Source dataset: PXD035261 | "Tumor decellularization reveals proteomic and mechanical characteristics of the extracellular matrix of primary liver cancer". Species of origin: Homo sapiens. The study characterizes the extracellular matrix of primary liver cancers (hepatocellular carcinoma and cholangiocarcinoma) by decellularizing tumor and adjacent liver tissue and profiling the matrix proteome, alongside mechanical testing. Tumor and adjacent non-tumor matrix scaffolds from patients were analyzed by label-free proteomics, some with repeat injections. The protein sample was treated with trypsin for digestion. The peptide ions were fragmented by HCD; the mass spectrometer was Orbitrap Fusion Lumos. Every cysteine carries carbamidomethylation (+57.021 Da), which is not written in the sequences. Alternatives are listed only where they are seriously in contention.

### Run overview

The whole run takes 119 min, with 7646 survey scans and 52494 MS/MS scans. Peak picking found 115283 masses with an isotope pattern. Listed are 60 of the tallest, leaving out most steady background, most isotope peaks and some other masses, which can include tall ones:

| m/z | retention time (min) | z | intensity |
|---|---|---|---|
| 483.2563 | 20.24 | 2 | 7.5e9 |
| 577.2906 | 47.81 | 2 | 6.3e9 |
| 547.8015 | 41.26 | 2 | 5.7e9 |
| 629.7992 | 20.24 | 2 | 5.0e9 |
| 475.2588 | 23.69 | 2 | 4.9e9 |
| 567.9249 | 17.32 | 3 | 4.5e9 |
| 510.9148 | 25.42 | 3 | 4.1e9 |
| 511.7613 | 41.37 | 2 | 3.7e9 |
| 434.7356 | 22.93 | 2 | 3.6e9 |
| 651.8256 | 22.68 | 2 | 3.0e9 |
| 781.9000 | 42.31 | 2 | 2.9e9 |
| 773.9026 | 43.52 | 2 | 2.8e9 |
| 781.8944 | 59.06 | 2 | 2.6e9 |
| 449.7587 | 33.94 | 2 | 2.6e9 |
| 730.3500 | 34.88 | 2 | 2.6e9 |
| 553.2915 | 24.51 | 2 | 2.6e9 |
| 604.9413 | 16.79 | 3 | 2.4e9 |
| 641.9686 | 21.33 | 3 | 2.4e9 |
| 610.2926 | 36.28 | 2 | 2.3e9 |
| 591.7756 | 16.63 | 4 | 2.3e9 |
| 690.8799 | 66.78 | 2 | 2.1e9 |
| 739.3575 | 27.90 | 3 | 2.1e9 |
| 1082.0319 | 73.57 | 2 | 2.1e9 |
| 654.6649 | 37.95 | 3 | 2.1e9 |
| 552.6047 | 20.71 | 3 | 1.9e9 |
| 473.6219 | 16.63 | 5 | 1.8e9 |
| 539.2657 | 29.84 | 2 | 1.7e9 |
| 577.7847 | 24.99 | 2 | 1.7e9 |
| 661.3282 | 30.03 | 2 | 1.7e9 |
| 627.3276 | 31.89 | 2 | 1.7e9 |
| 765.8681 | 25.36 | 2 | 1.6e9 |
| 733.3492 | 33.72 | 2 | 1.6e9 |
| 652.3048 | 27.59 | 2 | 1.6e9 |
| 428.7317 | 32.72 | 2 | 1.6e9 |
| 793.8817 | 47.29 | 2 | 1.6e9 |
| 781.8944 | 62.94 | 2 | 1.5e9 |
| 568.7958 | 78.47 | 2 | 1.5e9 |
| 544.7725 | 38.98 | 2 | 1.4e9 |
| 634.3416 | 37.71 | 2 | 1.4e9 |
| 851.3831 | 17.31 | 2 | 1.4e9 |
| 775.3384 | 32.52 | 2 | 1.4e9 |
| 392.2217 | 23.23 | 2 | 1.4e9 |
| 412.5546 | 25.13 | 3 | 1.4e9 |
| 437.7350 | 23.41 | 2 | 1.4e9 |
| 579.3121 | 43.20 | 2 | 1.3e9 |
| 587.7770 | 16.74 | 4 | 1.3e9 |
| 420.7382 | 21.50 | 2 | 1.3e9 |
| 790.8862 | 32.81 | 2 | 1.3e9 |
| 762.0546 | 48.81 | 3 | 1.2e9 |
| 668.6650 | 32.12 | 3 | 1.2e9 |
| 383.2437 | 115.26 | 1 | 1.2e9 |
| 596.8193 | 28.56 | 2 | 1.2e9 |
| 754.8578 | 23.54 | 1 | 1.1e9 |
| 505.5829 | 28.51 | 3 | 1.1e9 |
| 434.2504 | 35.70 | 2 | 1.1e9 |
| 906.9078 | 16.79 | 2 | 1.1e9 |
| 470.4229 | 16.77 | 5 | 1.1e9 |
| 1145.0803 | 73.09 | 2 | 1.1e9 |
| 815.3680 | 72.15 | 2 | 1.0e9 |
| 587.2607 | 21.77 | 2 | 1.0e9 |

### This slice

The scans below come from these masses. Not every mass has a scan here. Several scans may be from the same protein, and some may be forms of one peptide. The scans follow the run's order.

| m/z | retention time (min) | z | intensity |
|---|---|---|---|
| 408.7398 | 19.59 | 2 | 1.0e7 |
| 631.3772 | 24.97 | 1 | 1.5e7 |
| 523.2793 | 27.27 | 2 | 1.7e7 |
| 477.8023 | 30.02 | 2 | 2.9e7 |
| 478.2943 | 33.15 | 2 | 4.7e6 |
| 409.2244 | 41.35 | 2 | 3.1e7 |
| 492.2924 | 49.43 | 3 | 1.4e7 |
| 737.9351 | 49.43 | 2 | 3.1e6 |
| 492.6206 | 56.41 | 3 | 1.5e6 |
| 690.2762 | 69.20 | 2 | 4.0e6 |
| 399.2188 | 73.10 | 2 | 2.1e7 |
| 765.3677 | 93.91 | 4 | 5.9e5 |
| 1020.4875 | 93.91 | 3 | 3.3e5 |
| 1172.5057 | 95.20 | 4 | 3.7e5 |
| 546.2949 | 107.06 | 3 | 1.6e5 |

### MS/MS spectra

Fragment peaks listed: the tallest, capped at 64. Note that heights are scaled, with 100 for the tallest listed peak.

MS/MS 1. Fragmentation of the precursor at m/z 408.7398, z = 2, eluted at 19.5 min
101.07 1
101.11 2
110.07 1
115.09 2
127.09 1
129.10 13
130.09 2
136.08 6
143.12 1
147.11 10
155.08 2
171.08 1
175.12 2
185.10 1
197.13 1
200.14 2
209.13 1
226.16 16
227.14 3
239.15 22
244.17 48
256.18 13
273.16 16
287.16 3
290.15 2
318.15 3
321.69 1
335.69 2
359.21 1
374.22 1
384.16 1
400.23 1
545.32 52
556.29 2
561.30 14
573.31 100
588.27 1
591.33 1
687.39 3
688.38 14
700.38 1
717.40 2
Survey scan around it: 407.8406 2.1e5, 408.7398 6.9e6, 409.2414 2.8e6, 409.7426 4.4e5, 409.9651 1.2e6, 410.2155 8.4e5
Call: VRPGYPK (highly likely)
Source protein: Vitronectin (VTN, P04004)
Assigned peaks:
101.07 1 ?
101.11 2 imm K
110.07 1 ?
115.09 2 ?
127.09 1 int PG-CO
129.10 13 y1-H2O
130.09 2 y1-NH3
136.08 6 imm Y
143.12 1 ?
147.11 10 y1
155.08 2 int PG
171.08 1 ?
175.12 2 ?
185.10 1 ?
197.13 1 ?
200.14 2 ?
209.13 1 ?
226.16 16 y2-H2O
227.14 3 y2-NH3
239.15 22 b2-NH3
244.17 48 y2
256.18 13 b2
273.16 16 ?
287.16 3 b5 2+
290.15 2 ?
318.15 3 int PGY
321.69 1 ?
335.69 2 b6 2+
359.21 1 y6 2+
374.22 1 ?
384.16 1 ?
400.23 1 parent-NH3 2+
545.32 52 a5
556.29 2 b5-NH3
561.30 14 y5
573.31 100 b5
588.27 1 ?
591.33 1 ?
687.39 3 ?
688.38 14 ?
700.38 1 y6-NH3
717.40 2 y6

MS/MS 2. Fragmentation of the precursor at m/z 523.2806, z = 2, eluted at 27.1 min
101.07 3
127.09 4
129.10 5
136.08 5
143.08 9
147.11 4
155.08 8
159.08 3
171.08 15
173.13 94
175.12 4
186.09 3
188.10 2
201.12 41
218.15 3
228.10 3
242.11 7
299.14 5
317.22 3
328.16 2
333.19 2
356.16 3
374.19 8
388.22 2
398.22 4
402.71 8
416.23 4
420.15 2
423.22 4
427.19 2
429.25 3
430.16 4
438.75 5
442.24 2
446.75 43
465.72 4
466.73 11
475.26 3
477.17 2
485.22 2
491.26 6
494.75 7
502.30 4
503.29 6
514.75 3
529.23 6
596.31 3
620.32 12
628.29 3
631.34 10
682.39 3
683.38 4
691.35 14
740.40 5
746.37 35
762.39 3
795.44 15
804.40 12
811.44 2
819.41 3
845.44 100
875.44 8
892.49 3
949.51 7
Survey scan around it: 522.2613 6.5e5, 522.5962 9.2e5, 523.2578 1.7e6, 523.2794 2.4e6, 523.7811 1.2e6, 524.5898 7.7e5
Call: TVVDENAVAK (almost certain)
Source protein: All-trans-retinol dehydrogenase [NAD(+)] ADH1B (ADH1B, P00325) (or a close relative)
Assigned peaks:
101.07 3 ?
127.09 4 ?
129.10 5 y1-H2O
136.08 5 ?
143.08 9 ?
147.11 4 y1
155.08 8 ?
159.08 3 ?
171.08 15 ?
173.13 94 a2
175.12 4 ?
186.09 3 int NA
188.10 2 ?
201.12 41 b2
218.15 3 y2
228.10 3 ?
242.11 7 ?
299.14 5 ?
317.22 3 y3
328.16 2 ?
333.19 2 ?
356.16 3 ?
374.19 8 ?
388.22 2 ?
398.22 4 ?
402.71 8 ?
416.23 4 ?
420.15 2 ?
423.22 4 y8 2+
427.19 2 ?
429.25 3 ?
430.16 4 int DENA
438.75 5 ?
442.24 2 ?
446.75 43 ?
465.72 4 ?
466.73 11 ?
475.26 3 ?
477.17 2 ?
485.22 2 ?
491.26 6 ?
494.75 7 ?
502.30 4 y5
503.29 6 ?
514.75 3 ?
529.23 6 ?
596.31 3 ?
620.32 12 ?
628.29 3 ?
631.34 10 y6
682.39 3 ?
683.38 4 ?
691.35 14 ?
740.40 5 ?
746.37 35 y7
762.39 3 ?
795.44 15 ?
804.40 12 ?
811.44 2 ?
819.41 3 ?
845.44 100 y8
875.44 8 ?
892.49 3 ?
949.51 7 ?

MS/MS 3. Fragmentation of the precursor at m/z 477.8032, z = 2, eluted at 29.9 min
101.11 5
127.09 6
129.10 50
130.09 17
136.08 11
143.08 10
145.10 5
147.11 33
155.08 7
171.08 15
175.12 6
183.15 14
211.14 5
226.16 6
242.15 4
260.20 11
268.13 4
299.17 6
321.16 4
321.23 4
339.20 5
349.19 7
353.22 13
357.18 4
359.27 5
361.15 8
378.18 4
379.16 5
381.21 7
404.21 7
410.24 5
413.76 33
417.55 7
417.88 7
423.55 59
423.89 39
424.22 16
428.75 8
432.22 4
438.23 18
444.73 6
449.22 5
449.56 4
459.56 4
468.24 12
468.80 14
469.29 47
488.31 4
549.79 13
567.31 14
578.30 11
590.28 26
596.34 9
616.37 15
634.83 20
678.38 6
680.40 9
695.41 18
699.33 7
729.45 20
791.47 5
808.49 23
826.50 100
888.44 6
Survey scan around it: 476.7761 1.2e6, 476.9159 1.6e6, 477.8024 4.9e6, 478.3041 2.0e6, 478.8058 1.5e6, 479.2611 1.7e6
Call: KPIQEVLK (almost certain)
Source protein: All-trans-retinol dehydrogenase [NAD(+)] ADH1B (ADH1B, P00325) (or a close relative)
Assigned peaks:
101.11 5 a1
127.09 6 ?
129.10 50 y1-H2O
130.09 17 y1-NH3
136.08 11 ?
143.08 10 ?
145.10 5 ?
147.11 33 y1
155.08 7 ?
171.08 15 ?
175.12 6 ?
183.15 14 int PI-CO
211.14 5 int PI
226.16 6 b2
242.15 4 int IQ
260.20 11 y2
268.13 4 ?
299.17 6 ?
321.16 4 ?
321.23 4 b3-H2O
339.20 5 b6-H2O 2+
349.19 7 ?
353.22 13 ?
357.18 4 int QEV
359.27 5 y3
361.15 8 ?
378.18 4 ?
379.16 5 ?
381.21 7 ?
404.21 7 ?
410.24 5 ?
413.76 33 y7 2+
417.55 7 ?
417.88 7 ?
423.55 59 ?
423.89 39 ?
424.22 16 ?
428.75 8 ?
432.22 4 ?
438.23 18 ?
444.73 6 ?
449.22 5 ?
449.56 4 ?
459.56 4 ?
468.24 12 int PIQE
468.80 14 parent-H2O 2+
469.29 47 parent-NH3 2+
488.31 4 y4
549.79 13 ?
567.31 14 int PIQEV
578.30 11 ?
590.28 26 ?
596.34 9 b5
616.37 15 y5
634.83 20 ?
678.38 6 b6-NH3
680.40 9 int PIQEVL
695.41 18 b6
699.33 7 ?
729.45 20 y6
791.47 5 b7-NH3
808.49 23 b7
826.50 100 y7
888.44 6 ?

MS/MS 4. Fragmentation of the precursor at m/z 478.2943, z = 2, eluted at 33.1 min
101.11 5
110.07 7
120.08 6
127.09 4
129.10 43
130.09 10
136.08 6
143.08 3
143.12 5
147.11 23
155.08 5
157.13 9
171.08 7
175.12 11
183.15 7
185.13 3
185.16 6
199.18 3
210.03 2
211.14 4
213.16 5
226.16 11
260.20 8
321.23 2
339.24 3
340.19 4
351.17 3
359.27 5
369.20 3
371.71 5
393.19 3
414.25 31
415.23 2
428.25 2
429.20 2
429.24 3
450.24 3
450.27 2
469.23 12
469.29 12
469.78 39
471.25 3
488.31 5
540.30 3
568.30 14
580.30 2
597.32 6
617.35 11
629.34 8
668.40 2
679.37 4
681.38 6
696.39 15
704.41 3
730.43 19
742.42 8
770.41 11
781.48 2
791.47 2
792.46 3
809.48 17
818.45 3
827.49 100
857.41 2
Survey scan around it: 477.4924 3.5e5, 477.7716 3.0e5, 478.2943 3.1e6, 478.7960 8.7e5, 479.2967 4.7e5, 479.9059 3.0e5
Against scan 3, this peptide measures about 0.98 Da heavier. Shared peaks include scan 3's b2, y1, y2, y3 and y4. Moved by the same mass: scan 3's b5 to 597.32, b6 to 696.39, b7 to 809.48, y5 to 617.35, y6 to 730.43.
Call: KPIQ[Deamidated]EVLK (almost certain)
Source protein: All-trans-retinol dehydrogenase [NAD(+)] ADH1B (ADH1B, P00325) (or a close relative)
Assigned peaks:
101.11 5 a1
110.07 7 ?
120.08 6 ?
127.09 4 ?
129.10 43 y1-H2O
130.09 10 y1-NH3
136.08 6 ?
143.08 3 ?
143.12 5 ?
147.11 23 y1
155.08 5 ?
157.13 9 ?
171.08 7 ?
175.12 11 ?
183.15 7 int PI-CO
185.13 3 ?
185.16 6 int VL-CO
199.18 3 ?
210.03 2 ?
211.14 4 int PI
213.16 5 int VL
226.16 11 b2
260.20 8 y2
321.23 2 b3-H2O
339.24 3 b3
340.19 4 b6-NH3 2+
351.17 3 ?
359.27 5 y3
369.20 3 ?
371.71 5 ?
393.19 3 ?
414.25 31 y7 2+
415.23 2 ?
428.25 2 ?
429.20 2 ?
429.24 3 ?
450.24 3 ?
450.27 2 b4-H2O
469.23 12 int PIQ[Deamidated]E
469.29 12 parent-H2O 2+
469.78 39 parent-NH3 2+
471.25 3 int IQ[Deamidated]EV
488.31 5 y4
540.30 3 ?
568.30 14 int PIQ[Deamidated]EV
580.30 2 b5-NH3
597.32 6 b5
617.35 11 y5
629.34 8 ?
668.40 2 a6
679.37 4 b6-NH3
681.38 6 int PIQ[Deamidated]EVL
696.39 15 b6
704.41 3 ?
730.43 19 y6
742.42 8 ?
770.41 11 ?
781.48 2 a7
791.47 2 b7-H2O
792.46 3 b7-NH3
809.48 17 b7
818.45 3 ?
827.49 100 y7
857.41 2 ?

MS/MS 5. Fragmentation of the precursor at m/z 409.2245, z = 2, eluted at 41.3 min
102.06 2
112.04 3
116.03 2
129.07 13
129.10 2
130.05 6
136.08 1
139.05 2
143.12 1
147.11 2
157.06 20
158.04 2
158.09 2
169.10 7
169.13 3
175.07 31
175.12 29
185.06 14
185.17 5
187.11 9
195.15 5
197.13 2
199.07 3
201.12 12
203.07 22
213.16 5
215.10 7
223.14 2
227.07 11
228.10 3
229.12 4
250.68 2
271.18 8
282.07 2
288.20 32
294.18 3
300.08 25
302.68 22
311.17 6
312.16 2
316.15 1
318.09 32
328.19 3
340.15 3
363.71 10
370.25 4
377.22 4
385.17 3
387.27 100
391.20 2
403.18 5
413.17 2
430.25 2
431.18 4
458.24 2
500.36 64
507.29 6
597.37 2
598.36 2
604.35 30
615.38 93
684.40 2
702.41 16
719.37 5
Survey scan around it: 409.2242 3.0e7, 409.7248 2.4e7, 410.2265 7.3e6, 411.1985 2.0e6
Call: DSDLVIR (about even); alternatively DSDVLIR (less likely)
The order of two neighbouring residues is in doubt.
Assigned peaks, taking the likeliest candidate:
102.06 2 ?
112.04 3 ?
116.03 2 ?
129.07 13 ?
129.10 2 ?
130.05 6 ?
136.08 1 ?
139.05 2 ?
143.12 1 ?
147.11 2 ?
157.06 20 ?
158.04 2 ?
158.09 2 y1-NH3
169.10 7 ?
169.13 3 ?
175.07 31 a2
175.12 29 y1
185.06 14 b2-H2O
185.17 5 int LV-CO
187.11 9 ?
195.15 5 ?
197.13 2 ?
199.07 3 ?
201.12 12 int DL-CO
203.07 22 b2
213.16 5 int LV
215.10 7 ?
223.14 2 ?
227.07 11 ?
228.10 3 ?
229.12 4 int DL
250.68 2 y4 2+
271.18 8 y2-NH3
282.07 2 ?
288.20 32 y2
294.18 3 ?
300.08 25 b3-H2O
302.68 22 ?
311.17 6 ?
312.16 2 ?
316.15 1 int SDL
318.09 32 b3
328.19 3 int DLV
340.15 3 ?
363.71 10 ?
370.25 4 y3-NH3
377.22 4 ?
385.17 3 ?
387.27 100 y3
391.20 2 ?
403.18 5 a4
413.17 2 b4-H2O
430.25 2 ?
431.18 4 b4
458.24 2 ?
500.36 64 y4
507.29 6 ?
597.37 2 y5-H2O
598.36 2 y5-NH3
604.35 30 ?
615.38 93 y5
684.40 2 y6-H2O
702.41 16 y6
719.37 5 ?

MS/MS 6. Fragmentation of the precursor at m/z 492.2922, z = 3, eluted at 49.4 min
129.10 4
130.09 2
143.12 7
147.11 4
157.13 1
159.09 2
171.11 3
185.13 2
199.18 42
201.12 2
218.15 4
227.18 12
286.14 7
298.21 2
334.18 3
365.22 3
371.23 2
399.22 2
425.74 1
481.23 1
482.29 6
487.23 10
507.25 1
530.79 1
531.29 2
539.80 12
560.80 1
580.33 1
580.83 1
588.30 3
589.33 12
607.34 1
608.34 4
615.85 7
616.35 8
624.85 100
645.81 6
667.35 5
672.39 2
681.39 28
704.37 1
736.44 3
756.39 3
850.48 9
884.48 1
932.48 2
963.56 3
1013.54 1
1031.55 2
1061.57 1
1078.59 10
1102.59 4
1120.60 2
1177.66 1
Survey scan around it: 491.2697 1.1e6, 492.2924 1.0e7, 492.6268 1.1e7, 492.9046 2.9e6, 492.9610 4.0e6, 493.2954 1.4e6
Call: IIAVDINKDKFAK (almost certain)
Source protein: All-trans-retinol dehydrogenase [NAD(+)] ADH1B (ADH1B, P00325) (or a close relative)
Assigned peaks:
129.10 4 y1-H2O
130.09 2 y1-NH3
143.12 7 int AV-CO
147.11 4 y1
157.13 1 int IA-CO
159.09 2 ?
171.11 3 int AV
185.13 2 int IA
199.18 42 a2
201.12 2 y2-NH3
218.15 4 y2
227.18 12 b2
286.14 7 int AVD
298.21 2 b3
334.18 3 ?
365.22 3 y3
371.23 2 ?
399.22 2 int IAVD
425.74 1 y7 2+
481.23 1 ?
482.29 6 y8 2+
487.23 10 ?
507.25 1 ?
530.79 1 y9-H2O 2+
531.29 2 y9-NH3 2+
539.80 12 y9 2+
560.80 1 ?
580.33 1 y10-H2O 2+
580.83 1 y10-H2O 2+ iso1
588.30 3 ?
589.33 12 y10 2+
607.34 1 ?
608.34 4 y5
615.85 7 y11-H2O 2+
616.35 8 y11-H2O 2+ iso1
624.85 100 y11 2+
645.81 6 ?
667.35 5 ?
672.39 2 y12-H2O 2+
681.39 28 y12 2+
704.37 1 ?
736.44 3 y6
756.39 3 ?
850.48 9 y7
884.48 1 ?
932.48 2 ?
963.56 3 y8
1013.54 1 ?
1031.55 2 ?
1061.57 1 y9-NH3
1078.59 10 y9
1102.59 4 ?
1120.60 2 ?
1177.66 1 y10

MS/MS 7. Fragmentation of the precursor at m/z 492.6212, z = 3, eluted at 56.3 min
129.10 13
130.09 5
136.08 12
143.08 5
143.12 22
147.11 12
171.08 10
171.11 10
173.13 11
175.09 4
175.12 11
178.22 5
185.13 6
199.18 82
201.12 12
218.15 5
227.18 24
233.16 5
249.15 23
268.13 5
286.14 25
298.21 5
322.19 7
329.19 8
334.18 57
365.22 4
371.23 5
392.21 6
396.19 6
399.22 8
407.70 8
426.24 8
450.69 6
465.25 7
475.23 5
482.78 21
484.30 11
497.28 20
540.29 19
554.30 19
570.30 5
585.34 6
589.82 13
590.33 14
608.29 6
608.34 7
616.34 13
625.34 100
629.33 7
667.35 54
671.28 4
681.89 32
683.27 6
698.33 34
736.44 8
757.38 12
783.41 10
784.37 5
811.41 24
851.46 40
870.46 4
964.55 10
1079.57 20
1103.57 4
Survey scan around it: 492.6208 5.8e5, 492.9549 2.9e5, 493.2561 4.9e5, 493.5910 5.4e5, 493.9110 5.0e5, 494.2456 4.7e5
Compared with scan 6, the neutral mass is about 0.99 Da heavier. Shared peaks include that scan's b2, b3, y1, y2, y3, y5 and y6. Shifted by that mass, divided by the ion's charge: that scan's y7 to 851.46, y7 2+ to 426.24, y8 to 964.55, y8 2+ to 482.78, y9 to 1079.57.
Call: IIAVDIN[Deamidated]KDKFAK (almost certain)
Source protein: All-trans-retinol dehydrogenase [NAD(+)] ADH1B (ADH1B, P00325) (or a close relative)
Assigned peaks:
129.10 13 y1-H2O
130.09 5 y1-NH3
136.08 12 ?
143.08 5 ?
143.12 22 int AV-CO
147.11 12 y1
171.08 10 ?
171.11 10 int AV
173.13 11 ?
175.09 4 ?
175.12 11 ?
178.22 5 ?
185.13 6 int IA
199.18 82 a2
201.12 12 y2-NH3
218.15 5 y2
227.18 24 b2
233.16 5 ?
249.15 23 ?
268.13 5 ?
286.14 25 int AVD
298.21 5 b3
322.19 7 ?
329.19 8 ?
334.18 57 ?
365.22 4 y3
371.23 5 ?
392.21 6 ?
396.19 6 ?
399.22 8 int IAVD
407.70 8 ?
426.24 8 y7 2+
450.69 6 ?
465.25 7 ?
475.23 5 ?
482.78 21 y8 2+
484.30 11 ?
497.28 20 ?
540.29 19 y9 2+
554.30 19 ?
570.30 5 ?
585.34 6 ?
589.82 13 y10 2+
590.33 14 y5-H2O
608.29 6 ?
608.34 7 y5
616.34 13 y11-H2O 2+
625.34 100 y11 2+
629.33 7 ?
667.35 54 ?
671.28 4 ?
681.89 32 y12 2+
683.27 6 ?
698.33 34 ?
736.44 8 y6
757.38 12 ?
783.41 10 ?
784.37 5 ?
811.41 24 ?
851.46 40 y7
870.46 4 ?
964.55 10 y8
1079.57 20 y9
1103.57 4 ?

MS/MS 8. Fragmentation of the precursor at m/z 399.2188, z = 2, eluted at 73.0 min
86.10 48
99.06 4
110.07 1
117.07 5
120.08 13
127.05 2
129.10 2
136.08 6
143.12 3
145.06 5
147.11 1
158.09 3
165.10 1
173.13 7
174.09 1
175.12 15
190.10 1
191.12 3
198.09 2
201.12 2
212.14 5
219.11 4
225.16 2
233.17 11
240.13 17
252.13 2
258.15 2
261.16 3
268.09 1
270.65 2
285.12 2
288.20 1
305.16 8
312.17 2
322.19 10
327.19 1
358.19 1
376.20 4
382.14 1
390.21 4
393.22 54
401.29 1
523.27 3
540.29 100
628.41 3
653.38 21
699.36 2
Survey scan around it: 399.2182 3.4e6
Call: GSLFAFR (almost certain)
Source protein: Vitronectin (VTN, P04004)
Assigned peaks:
86.10 48 imm L/I
99.06 4 ?
110.07 1 ?
117.07 5 a2
120.08 13 imm F
127.05 2 b2-H2O
129.10 2 ?
136.08 6 ?
143.12 3 ?
145.06 5 b2
147.11 1 ?
158.09 3 y1-NH3
165.10 1 ?
173.13 7 int SL-CO
174.09 1 ?
175.12 15 y1
190.10 1 ?
191.12 3 int FA-CO
198.09 2 ?
201.12 2 int SL
212.14 5 ?
219.11 4 int FA
225.16 2 ?
233.17 11 int LF-CO
240.13 17 b3-H2O
252.13 2 ?
258.15 2 b3
261.16 3 int LF
268.09 1 ?
270.65 2 y4 2+
285.12 2 ?
288.20 1 ?
305.16 8 y2-NH3
312.17 2 ?
322.19 10 y2
327.19 1 y5 2+
358.19 1 ?
376.20 4 y3-NH3
382.14 1 ?
390.21 4 parent-H2O 2+
393.22 54 y3
401.29 1 ?
523.27 3 y4-NH3
540.29 100 y4
628.41 3 ?
653.38 21 y5
699.36 2 ?

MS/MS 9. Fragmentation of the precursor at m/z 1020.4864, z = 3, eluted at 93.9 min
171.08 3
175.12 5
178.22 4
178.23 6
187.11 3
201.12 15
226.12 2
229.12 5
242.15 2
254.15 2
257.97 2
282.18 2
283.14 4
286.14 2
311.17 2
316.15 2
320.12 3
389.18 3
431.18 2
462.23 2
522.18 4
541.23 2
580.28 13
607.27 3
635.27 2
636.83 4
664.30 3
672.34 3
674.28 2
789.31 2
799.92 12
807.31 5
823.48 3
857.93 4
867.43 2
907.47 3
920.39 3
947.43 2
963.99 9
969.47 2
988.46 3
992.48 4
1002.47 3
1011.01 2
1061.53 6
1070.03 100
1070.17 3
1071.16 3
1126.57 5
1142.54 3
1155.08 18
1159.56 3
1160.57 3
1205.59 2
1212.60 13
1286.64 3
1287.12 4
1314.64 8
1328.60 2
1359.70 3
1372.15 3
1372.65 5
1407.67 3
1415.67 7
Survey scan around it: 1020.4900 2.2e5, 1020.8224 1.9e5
Call: N[Deamidated]ISDGFDGIPDNVDAALALPAHSYSGRER selected as M+1 (highly likely)
Source protein: Vitronectin (VTN, P04004)
Assigned peaks:
171.08 3 ?
175.12 5 y1
178.22 4 ?
178.23 6 ?
187.11 3 ?
201.12 15 a2
226.12 2 ?
229.12 5 b2
242.15 2 ?
254.15 2 ?
257.97 2 ?
282.18 2 int ALP
283.14 4 ?
286.14 2 int DGI
311.17 2 ?
316.15 2 b3
320.12 3 int DGF
389.18 3 ?
431.18 2 b4
462.23 2 ?
522.18 4 ?
541.23 2 int PDNVD
580.28 13 y10 2+
607.27 3 a6
635.27 2 b6
636.83 4 y11 2+
664.30 3 ?
672.34 3 y12 2+
674.28 2 ?
789.31 2 b8-H2O
799.92 12 y15 2+
807.31 5 b8
823.48 3 ?
857.93 4 ?
867.43 2 ?
907.47 3 ?
920.39 3 b9
947.43 2 ?
963.99 9 y18 2+
969.47 2 ?
988.46 3 ?
992.48 4 ?
1002.47 3 ?
1011.01 2 ?
1061.53 6 y20-NH3 2+
1070.03 100 y20 2+
1070.17 3 ?
1071.16 3 ?
1126.57 5 y21 2+
1142.54 3 y10-NH3
1155.08 18 y22 2+
1159.56 3 y10
1160.57 3 ?
1205.59 2 ?
1212.60 13 y23 2+
1286.64 3 ?
1287.12 4 ?
1314.64 8 y25 2+
1328.60 2 ?
1359.70 3 ?
1372.15 3 y26 2+
1372.65 5 y26 2+ iso1
1407.67 3 ?
1415.67 7 y27 2+

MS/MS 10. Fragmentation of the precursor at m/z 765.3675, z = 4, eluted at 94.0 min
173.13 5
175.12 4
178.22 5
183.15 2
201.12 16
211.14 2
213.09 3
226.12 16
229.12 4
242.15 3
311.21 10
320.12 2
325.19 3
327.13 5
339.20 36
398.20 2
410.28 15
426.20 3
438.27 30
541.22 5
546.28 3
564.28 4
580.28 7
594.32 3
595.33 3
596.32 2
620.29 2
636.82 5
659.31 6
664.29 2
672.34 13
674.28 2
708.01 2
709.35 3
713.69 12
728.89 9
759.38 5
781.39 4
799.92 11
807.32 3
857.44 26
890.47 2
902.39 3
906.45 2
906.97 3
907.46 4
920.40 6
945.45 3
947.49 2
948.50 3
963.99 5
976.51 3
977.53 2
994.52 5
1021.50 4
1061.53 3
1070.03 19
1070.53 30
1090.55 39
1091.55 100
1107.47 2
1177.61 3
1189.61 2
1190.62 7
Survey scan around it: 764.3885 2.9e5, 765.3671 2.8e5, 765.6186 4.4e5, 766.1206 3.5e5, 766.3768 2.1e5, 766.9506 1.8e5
Call: N[Deamidated]ISDGFDGIPDNVDAALALPAHSYSGRER (highly likely)
Source protein: Vitronectin (VTN, P04004)
Assigned peaks:
173.13 5 ?
175.12 4 y1
178.22 5 ?
183.15 2 ?
201.12 16 a2
211.14 2 ?
213.09 3 ?
226.12 16 ?
229.12 4 b2
242.15 3 ?
311.21 10 ?
320.12 2 int DGF
325.19 3 ?
327.13 5 int PDN
339.20 36 ?
398.20 2 ?
410.28 15 ?
426.20 3 int PDNV
438.27 30 ?
541.22 5 int PDNVD
546.28 3 ?
564.28 4 ?
580.28 7 y10 2+
594.32 3 ?
595.33 3 ?
596.32 2 ?
620.29 2 ?
636.82 5 y11 2+
659.31 6 ?
664.29 2 ?
672.34 13 y12 2+
674.28 2 ?
708.01 2 ?
709.35 3 ?
713.69 12 y20 3+
728.89 9 y13 2+
759.38 5 ?
781.39 4 ?
799.92 11 y15 2+
807.32 3 b8
857.44 26 y16 2+
890.47 2 ?
902.39 3 b9-H2O
906.45 2 ?
906.97 3 y17 2+
907.46 4 y17 2+ iso1
920.40 6 b9
945.45 3 ?
947.49 2 ?
948.50 3 ?
963.99 5 y18 2+
976.51 3 ?
977.53 2 ?
994.52 5 ?
1021.50 4 y19 2+
1061.53 3 ?
1070.03 19 y20 2+
1070.53 30 y20 2+ iso1
1090.55 39 ?
1091.55 100 ?
1107.47 2 ?
1177.61 3 ?
1189.61 2 ?
1190.62 7 ?

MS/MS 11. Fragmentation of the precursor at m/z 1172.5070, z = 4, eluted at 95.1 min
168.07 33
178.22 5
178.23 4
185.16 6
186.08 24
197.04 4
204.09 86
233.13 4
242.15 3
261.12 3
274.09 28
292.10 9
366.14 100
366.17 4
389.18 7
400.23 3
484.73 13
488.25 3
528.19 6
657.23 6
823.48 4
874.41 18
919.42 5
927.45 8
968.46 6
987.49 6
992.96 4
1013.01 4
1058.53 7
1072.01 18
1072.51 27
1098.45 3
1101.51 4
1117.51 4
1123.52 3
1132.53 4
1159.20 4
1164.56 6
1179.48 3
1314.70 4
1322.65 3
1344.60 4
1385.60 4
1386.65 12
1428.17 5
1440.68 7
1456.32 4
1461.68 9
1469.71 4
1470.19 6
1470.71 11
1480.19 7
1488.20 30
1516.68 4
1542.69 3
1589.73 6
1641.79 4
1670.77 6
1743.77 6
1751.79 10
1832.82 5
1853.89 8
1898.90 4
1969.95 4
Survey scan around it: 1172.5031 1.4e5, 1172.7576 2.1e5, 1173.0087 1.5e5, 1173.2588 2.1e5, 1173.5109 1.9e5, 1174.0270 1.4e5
Call: N[Glycan:HexNAc4Hex5NeuAc1]ISDGFDGIPDNVDAALALPAHSYSGR selected as M+1 (highly likely)
Source protein: Vitronectin (VTN, P04004)
Assigned peaks:
168.07 33 HexNAc-2H2O
178.22 5 ?
178.23 4 ?
185.16 6 ?
186.08 24 HexNAc-H2O
197.04 4 ?
204.09 86 HexNAc
233.13 4 ?
242.15 3 ?
261.12 3 ?
274.09 28 NeuAc-H2O
292.10 9 NeuAc
366.14 100 HexHexNAc
366.17 4 ?
389.18 7 y7 2+
400.23 3 ?
484.73 13 ?
488.25 3 ?
528.19 6 Hex2HexNAc
657.23 6 HexHexNAcNeuAc
823.48 4 ?
874.41 18 y8
919.42 5 b9
927.45 8 y18 2+
968.46 6 ?
987.49 6 y9
992.96 4 ?
1013.01 4 ?
1058.53 7 y10
1072.01 18 ?
1072.51 27 ?
1098.45 3 ?
1101.51 4 ?
1117.51 4 ?
1123.52 3 ?
1132.53 4 ?
1159.20 4 ?
1164.56 6 ?
1179.48 3 ?
1314.70 4 ?
1322.65 3 ?
1344.60 4 b13
1385.60 4 ?
1386.65 12 Y0 2+
1428.17 5 ?
1440.68 7 ?
1456.32 4 ?
1461.68 9 ?
1469.71 4 ?
1470.19 6 ?
1470.71 11 ?
1480.19 7 ?
1488.20 30 Y1 2+
1516.68 4 ?
1542.69 3 ?
1589.73 6 Y2 2+
1641.79 4 ?
1670.77 6 Y3 2+
1743.77 6 ?
1751.79 10 Y4 2+
1832.82 5 Y5 2+
1853.89 8 y18
1898.90 4 b19
1969.95 4 ?

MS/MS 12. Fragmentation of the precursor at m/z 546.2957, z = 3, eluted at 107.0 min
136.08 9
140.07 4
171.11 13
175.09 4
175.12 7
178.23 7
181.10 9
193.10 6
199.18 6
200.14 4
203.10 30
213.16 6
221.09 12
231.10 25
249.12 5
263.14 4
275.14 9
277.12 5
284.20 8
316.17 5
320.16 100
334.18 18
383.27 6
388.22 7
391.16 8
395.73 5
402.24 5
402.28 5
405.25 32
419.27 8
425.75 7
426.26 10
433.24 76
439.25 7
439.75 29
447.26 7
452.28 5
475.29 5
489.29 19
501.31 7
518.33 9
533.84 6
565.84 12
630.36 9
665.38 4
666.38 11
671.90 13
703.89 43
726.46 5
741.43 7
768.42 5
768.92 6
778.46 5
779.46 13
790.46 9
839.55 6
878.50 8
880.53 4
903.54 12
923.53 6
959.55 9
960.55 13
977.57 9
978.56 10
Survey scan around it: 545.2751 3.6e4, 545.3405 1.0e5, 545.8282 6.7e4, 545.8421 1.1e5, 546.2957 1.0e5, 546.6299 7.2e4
Call: TEFENIIM[Oxidation]QLVKR (almost certain)
Source protein: UDP-glucuronosyltransferase 2B10 (UGT2B10, P36537)
Assigned peaks:
136.08 9 ?
140.07 4 ?
171.11 13 ?
175.09 4 ?
175.12 7 y1
178.23 7 ?
181.10 9 ?
193.10 6 ?
199.18 6 ?
200.14 4 ?
203.10 30 a2
213.16 6 ?
221.09 12 ?
231.10 25 b2
249.12 5 ?
263.14 4 ?
275.14 9 ?
277.12 5 ?
284.20 8 ?
316.17 5 ?
320.16 100 ?
334.18 18 ?
383.27 6 ?
388.22 7 ?
391.16 8 int FEN
395.73 5 y6 2+
402.24 5 ?
402.28 5 y3
405.25 32 ?
419.27 8 ?
425.75 7 ?
426.26 10 ?
433.24 76 ?
439.25 7 ?
439.75 29 ?
447.26 7 ?
452.28 5 y7 2+
475.29 5 ?
489.29 19 ?
501.31 7 ?
518.33 9 ?
533.84 6 y9-CH4SO 2+
565.84 12 y9 2+
630.36 9 y10 2+
665.38 4 ?
666.38 11 ?
671.90 13 y11-CH4SO 2+
703.89 43 y11 2+
726.46 5 y6-CH4SO
741.43 7 ?
768.42 5 y12 2+
768.92 6 y12 2+ iso1
778.46 5 ?
779.46 13 ?
790.46 9 y6
839.55 6 y7-CH4SO
878.50 8 ?
880.53 4 ?
903.54 12 y7
923.53 6 ?
959.55 9 ?
960.55 13 ?
977.57 9 ?
978.56 10 ?

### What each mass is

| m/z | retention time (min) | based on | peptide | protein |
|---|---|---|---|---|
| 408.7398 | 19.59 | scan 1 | VRPGYPK | VTN |
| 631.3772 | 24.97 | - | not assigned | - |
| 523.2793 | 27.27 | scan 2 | TVVDENAVAK | ADH1B (or a close relative) |
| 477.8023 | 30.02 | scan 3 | KPIQEVLK | ADH1B (or a close relative) |
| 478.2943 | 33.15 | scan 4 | KPIQ[Deamidated]EVLK | ADH1B (or a close relative) |
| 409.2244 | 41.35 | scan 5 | DSDLVIR (uncertain) | - |
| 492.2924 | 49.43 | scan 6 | IIAVDINKDKFAK | ADH1B (or a close relative) |
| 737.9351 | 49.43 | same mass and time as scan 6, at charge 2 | IIAVDINKDKFAK | ADH1B (or a close relative) |
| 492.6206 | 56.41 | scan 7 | IIAVDIN[Deamidated]KDKFAK | ADH1B (or a close relative) |
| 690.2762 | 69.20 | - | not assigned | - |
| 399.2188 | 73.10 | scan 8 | GSLFAFR | VTN |
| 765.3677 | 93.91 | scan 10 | N[Deamidated]ISDGFDGIPDNVDAALALPAHSYSGRER | VTN |
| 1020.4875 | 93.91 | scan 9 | N[Deamidated]ISDGFDGIPDNVDAALALPAHSYSGRER selected as M+1 | VTN |
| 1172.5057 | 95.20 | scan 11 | N[Glycan:HexNAc4Hex5NeuAc1]ISDGFDGIPDNVDAALALPAHSYSGR selected as M+1 | VTN |
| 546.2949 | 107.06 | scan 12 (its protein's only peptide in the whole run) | TEFENIIM[Oxidation]QLVKR | UGT2B10 (rests on one peptide) |

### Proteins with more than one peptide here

- Scans 1, 8, 9, 10 and 11: 4 peptides of Vitronectin (VTN, P04004). These scans cover residues 170-176, 188-194 and 242-270 of its 478 residues.
- Scans 2, 3, 4, 6 and 7: 3 peptides of All-trans-retinol dehydrogenase [NAD(+)] ADH1B (ADH1B, P00325). These scans cover residues 151-160, 220-232 and 249-256 of its 375 residues. Each could also come from a close relative.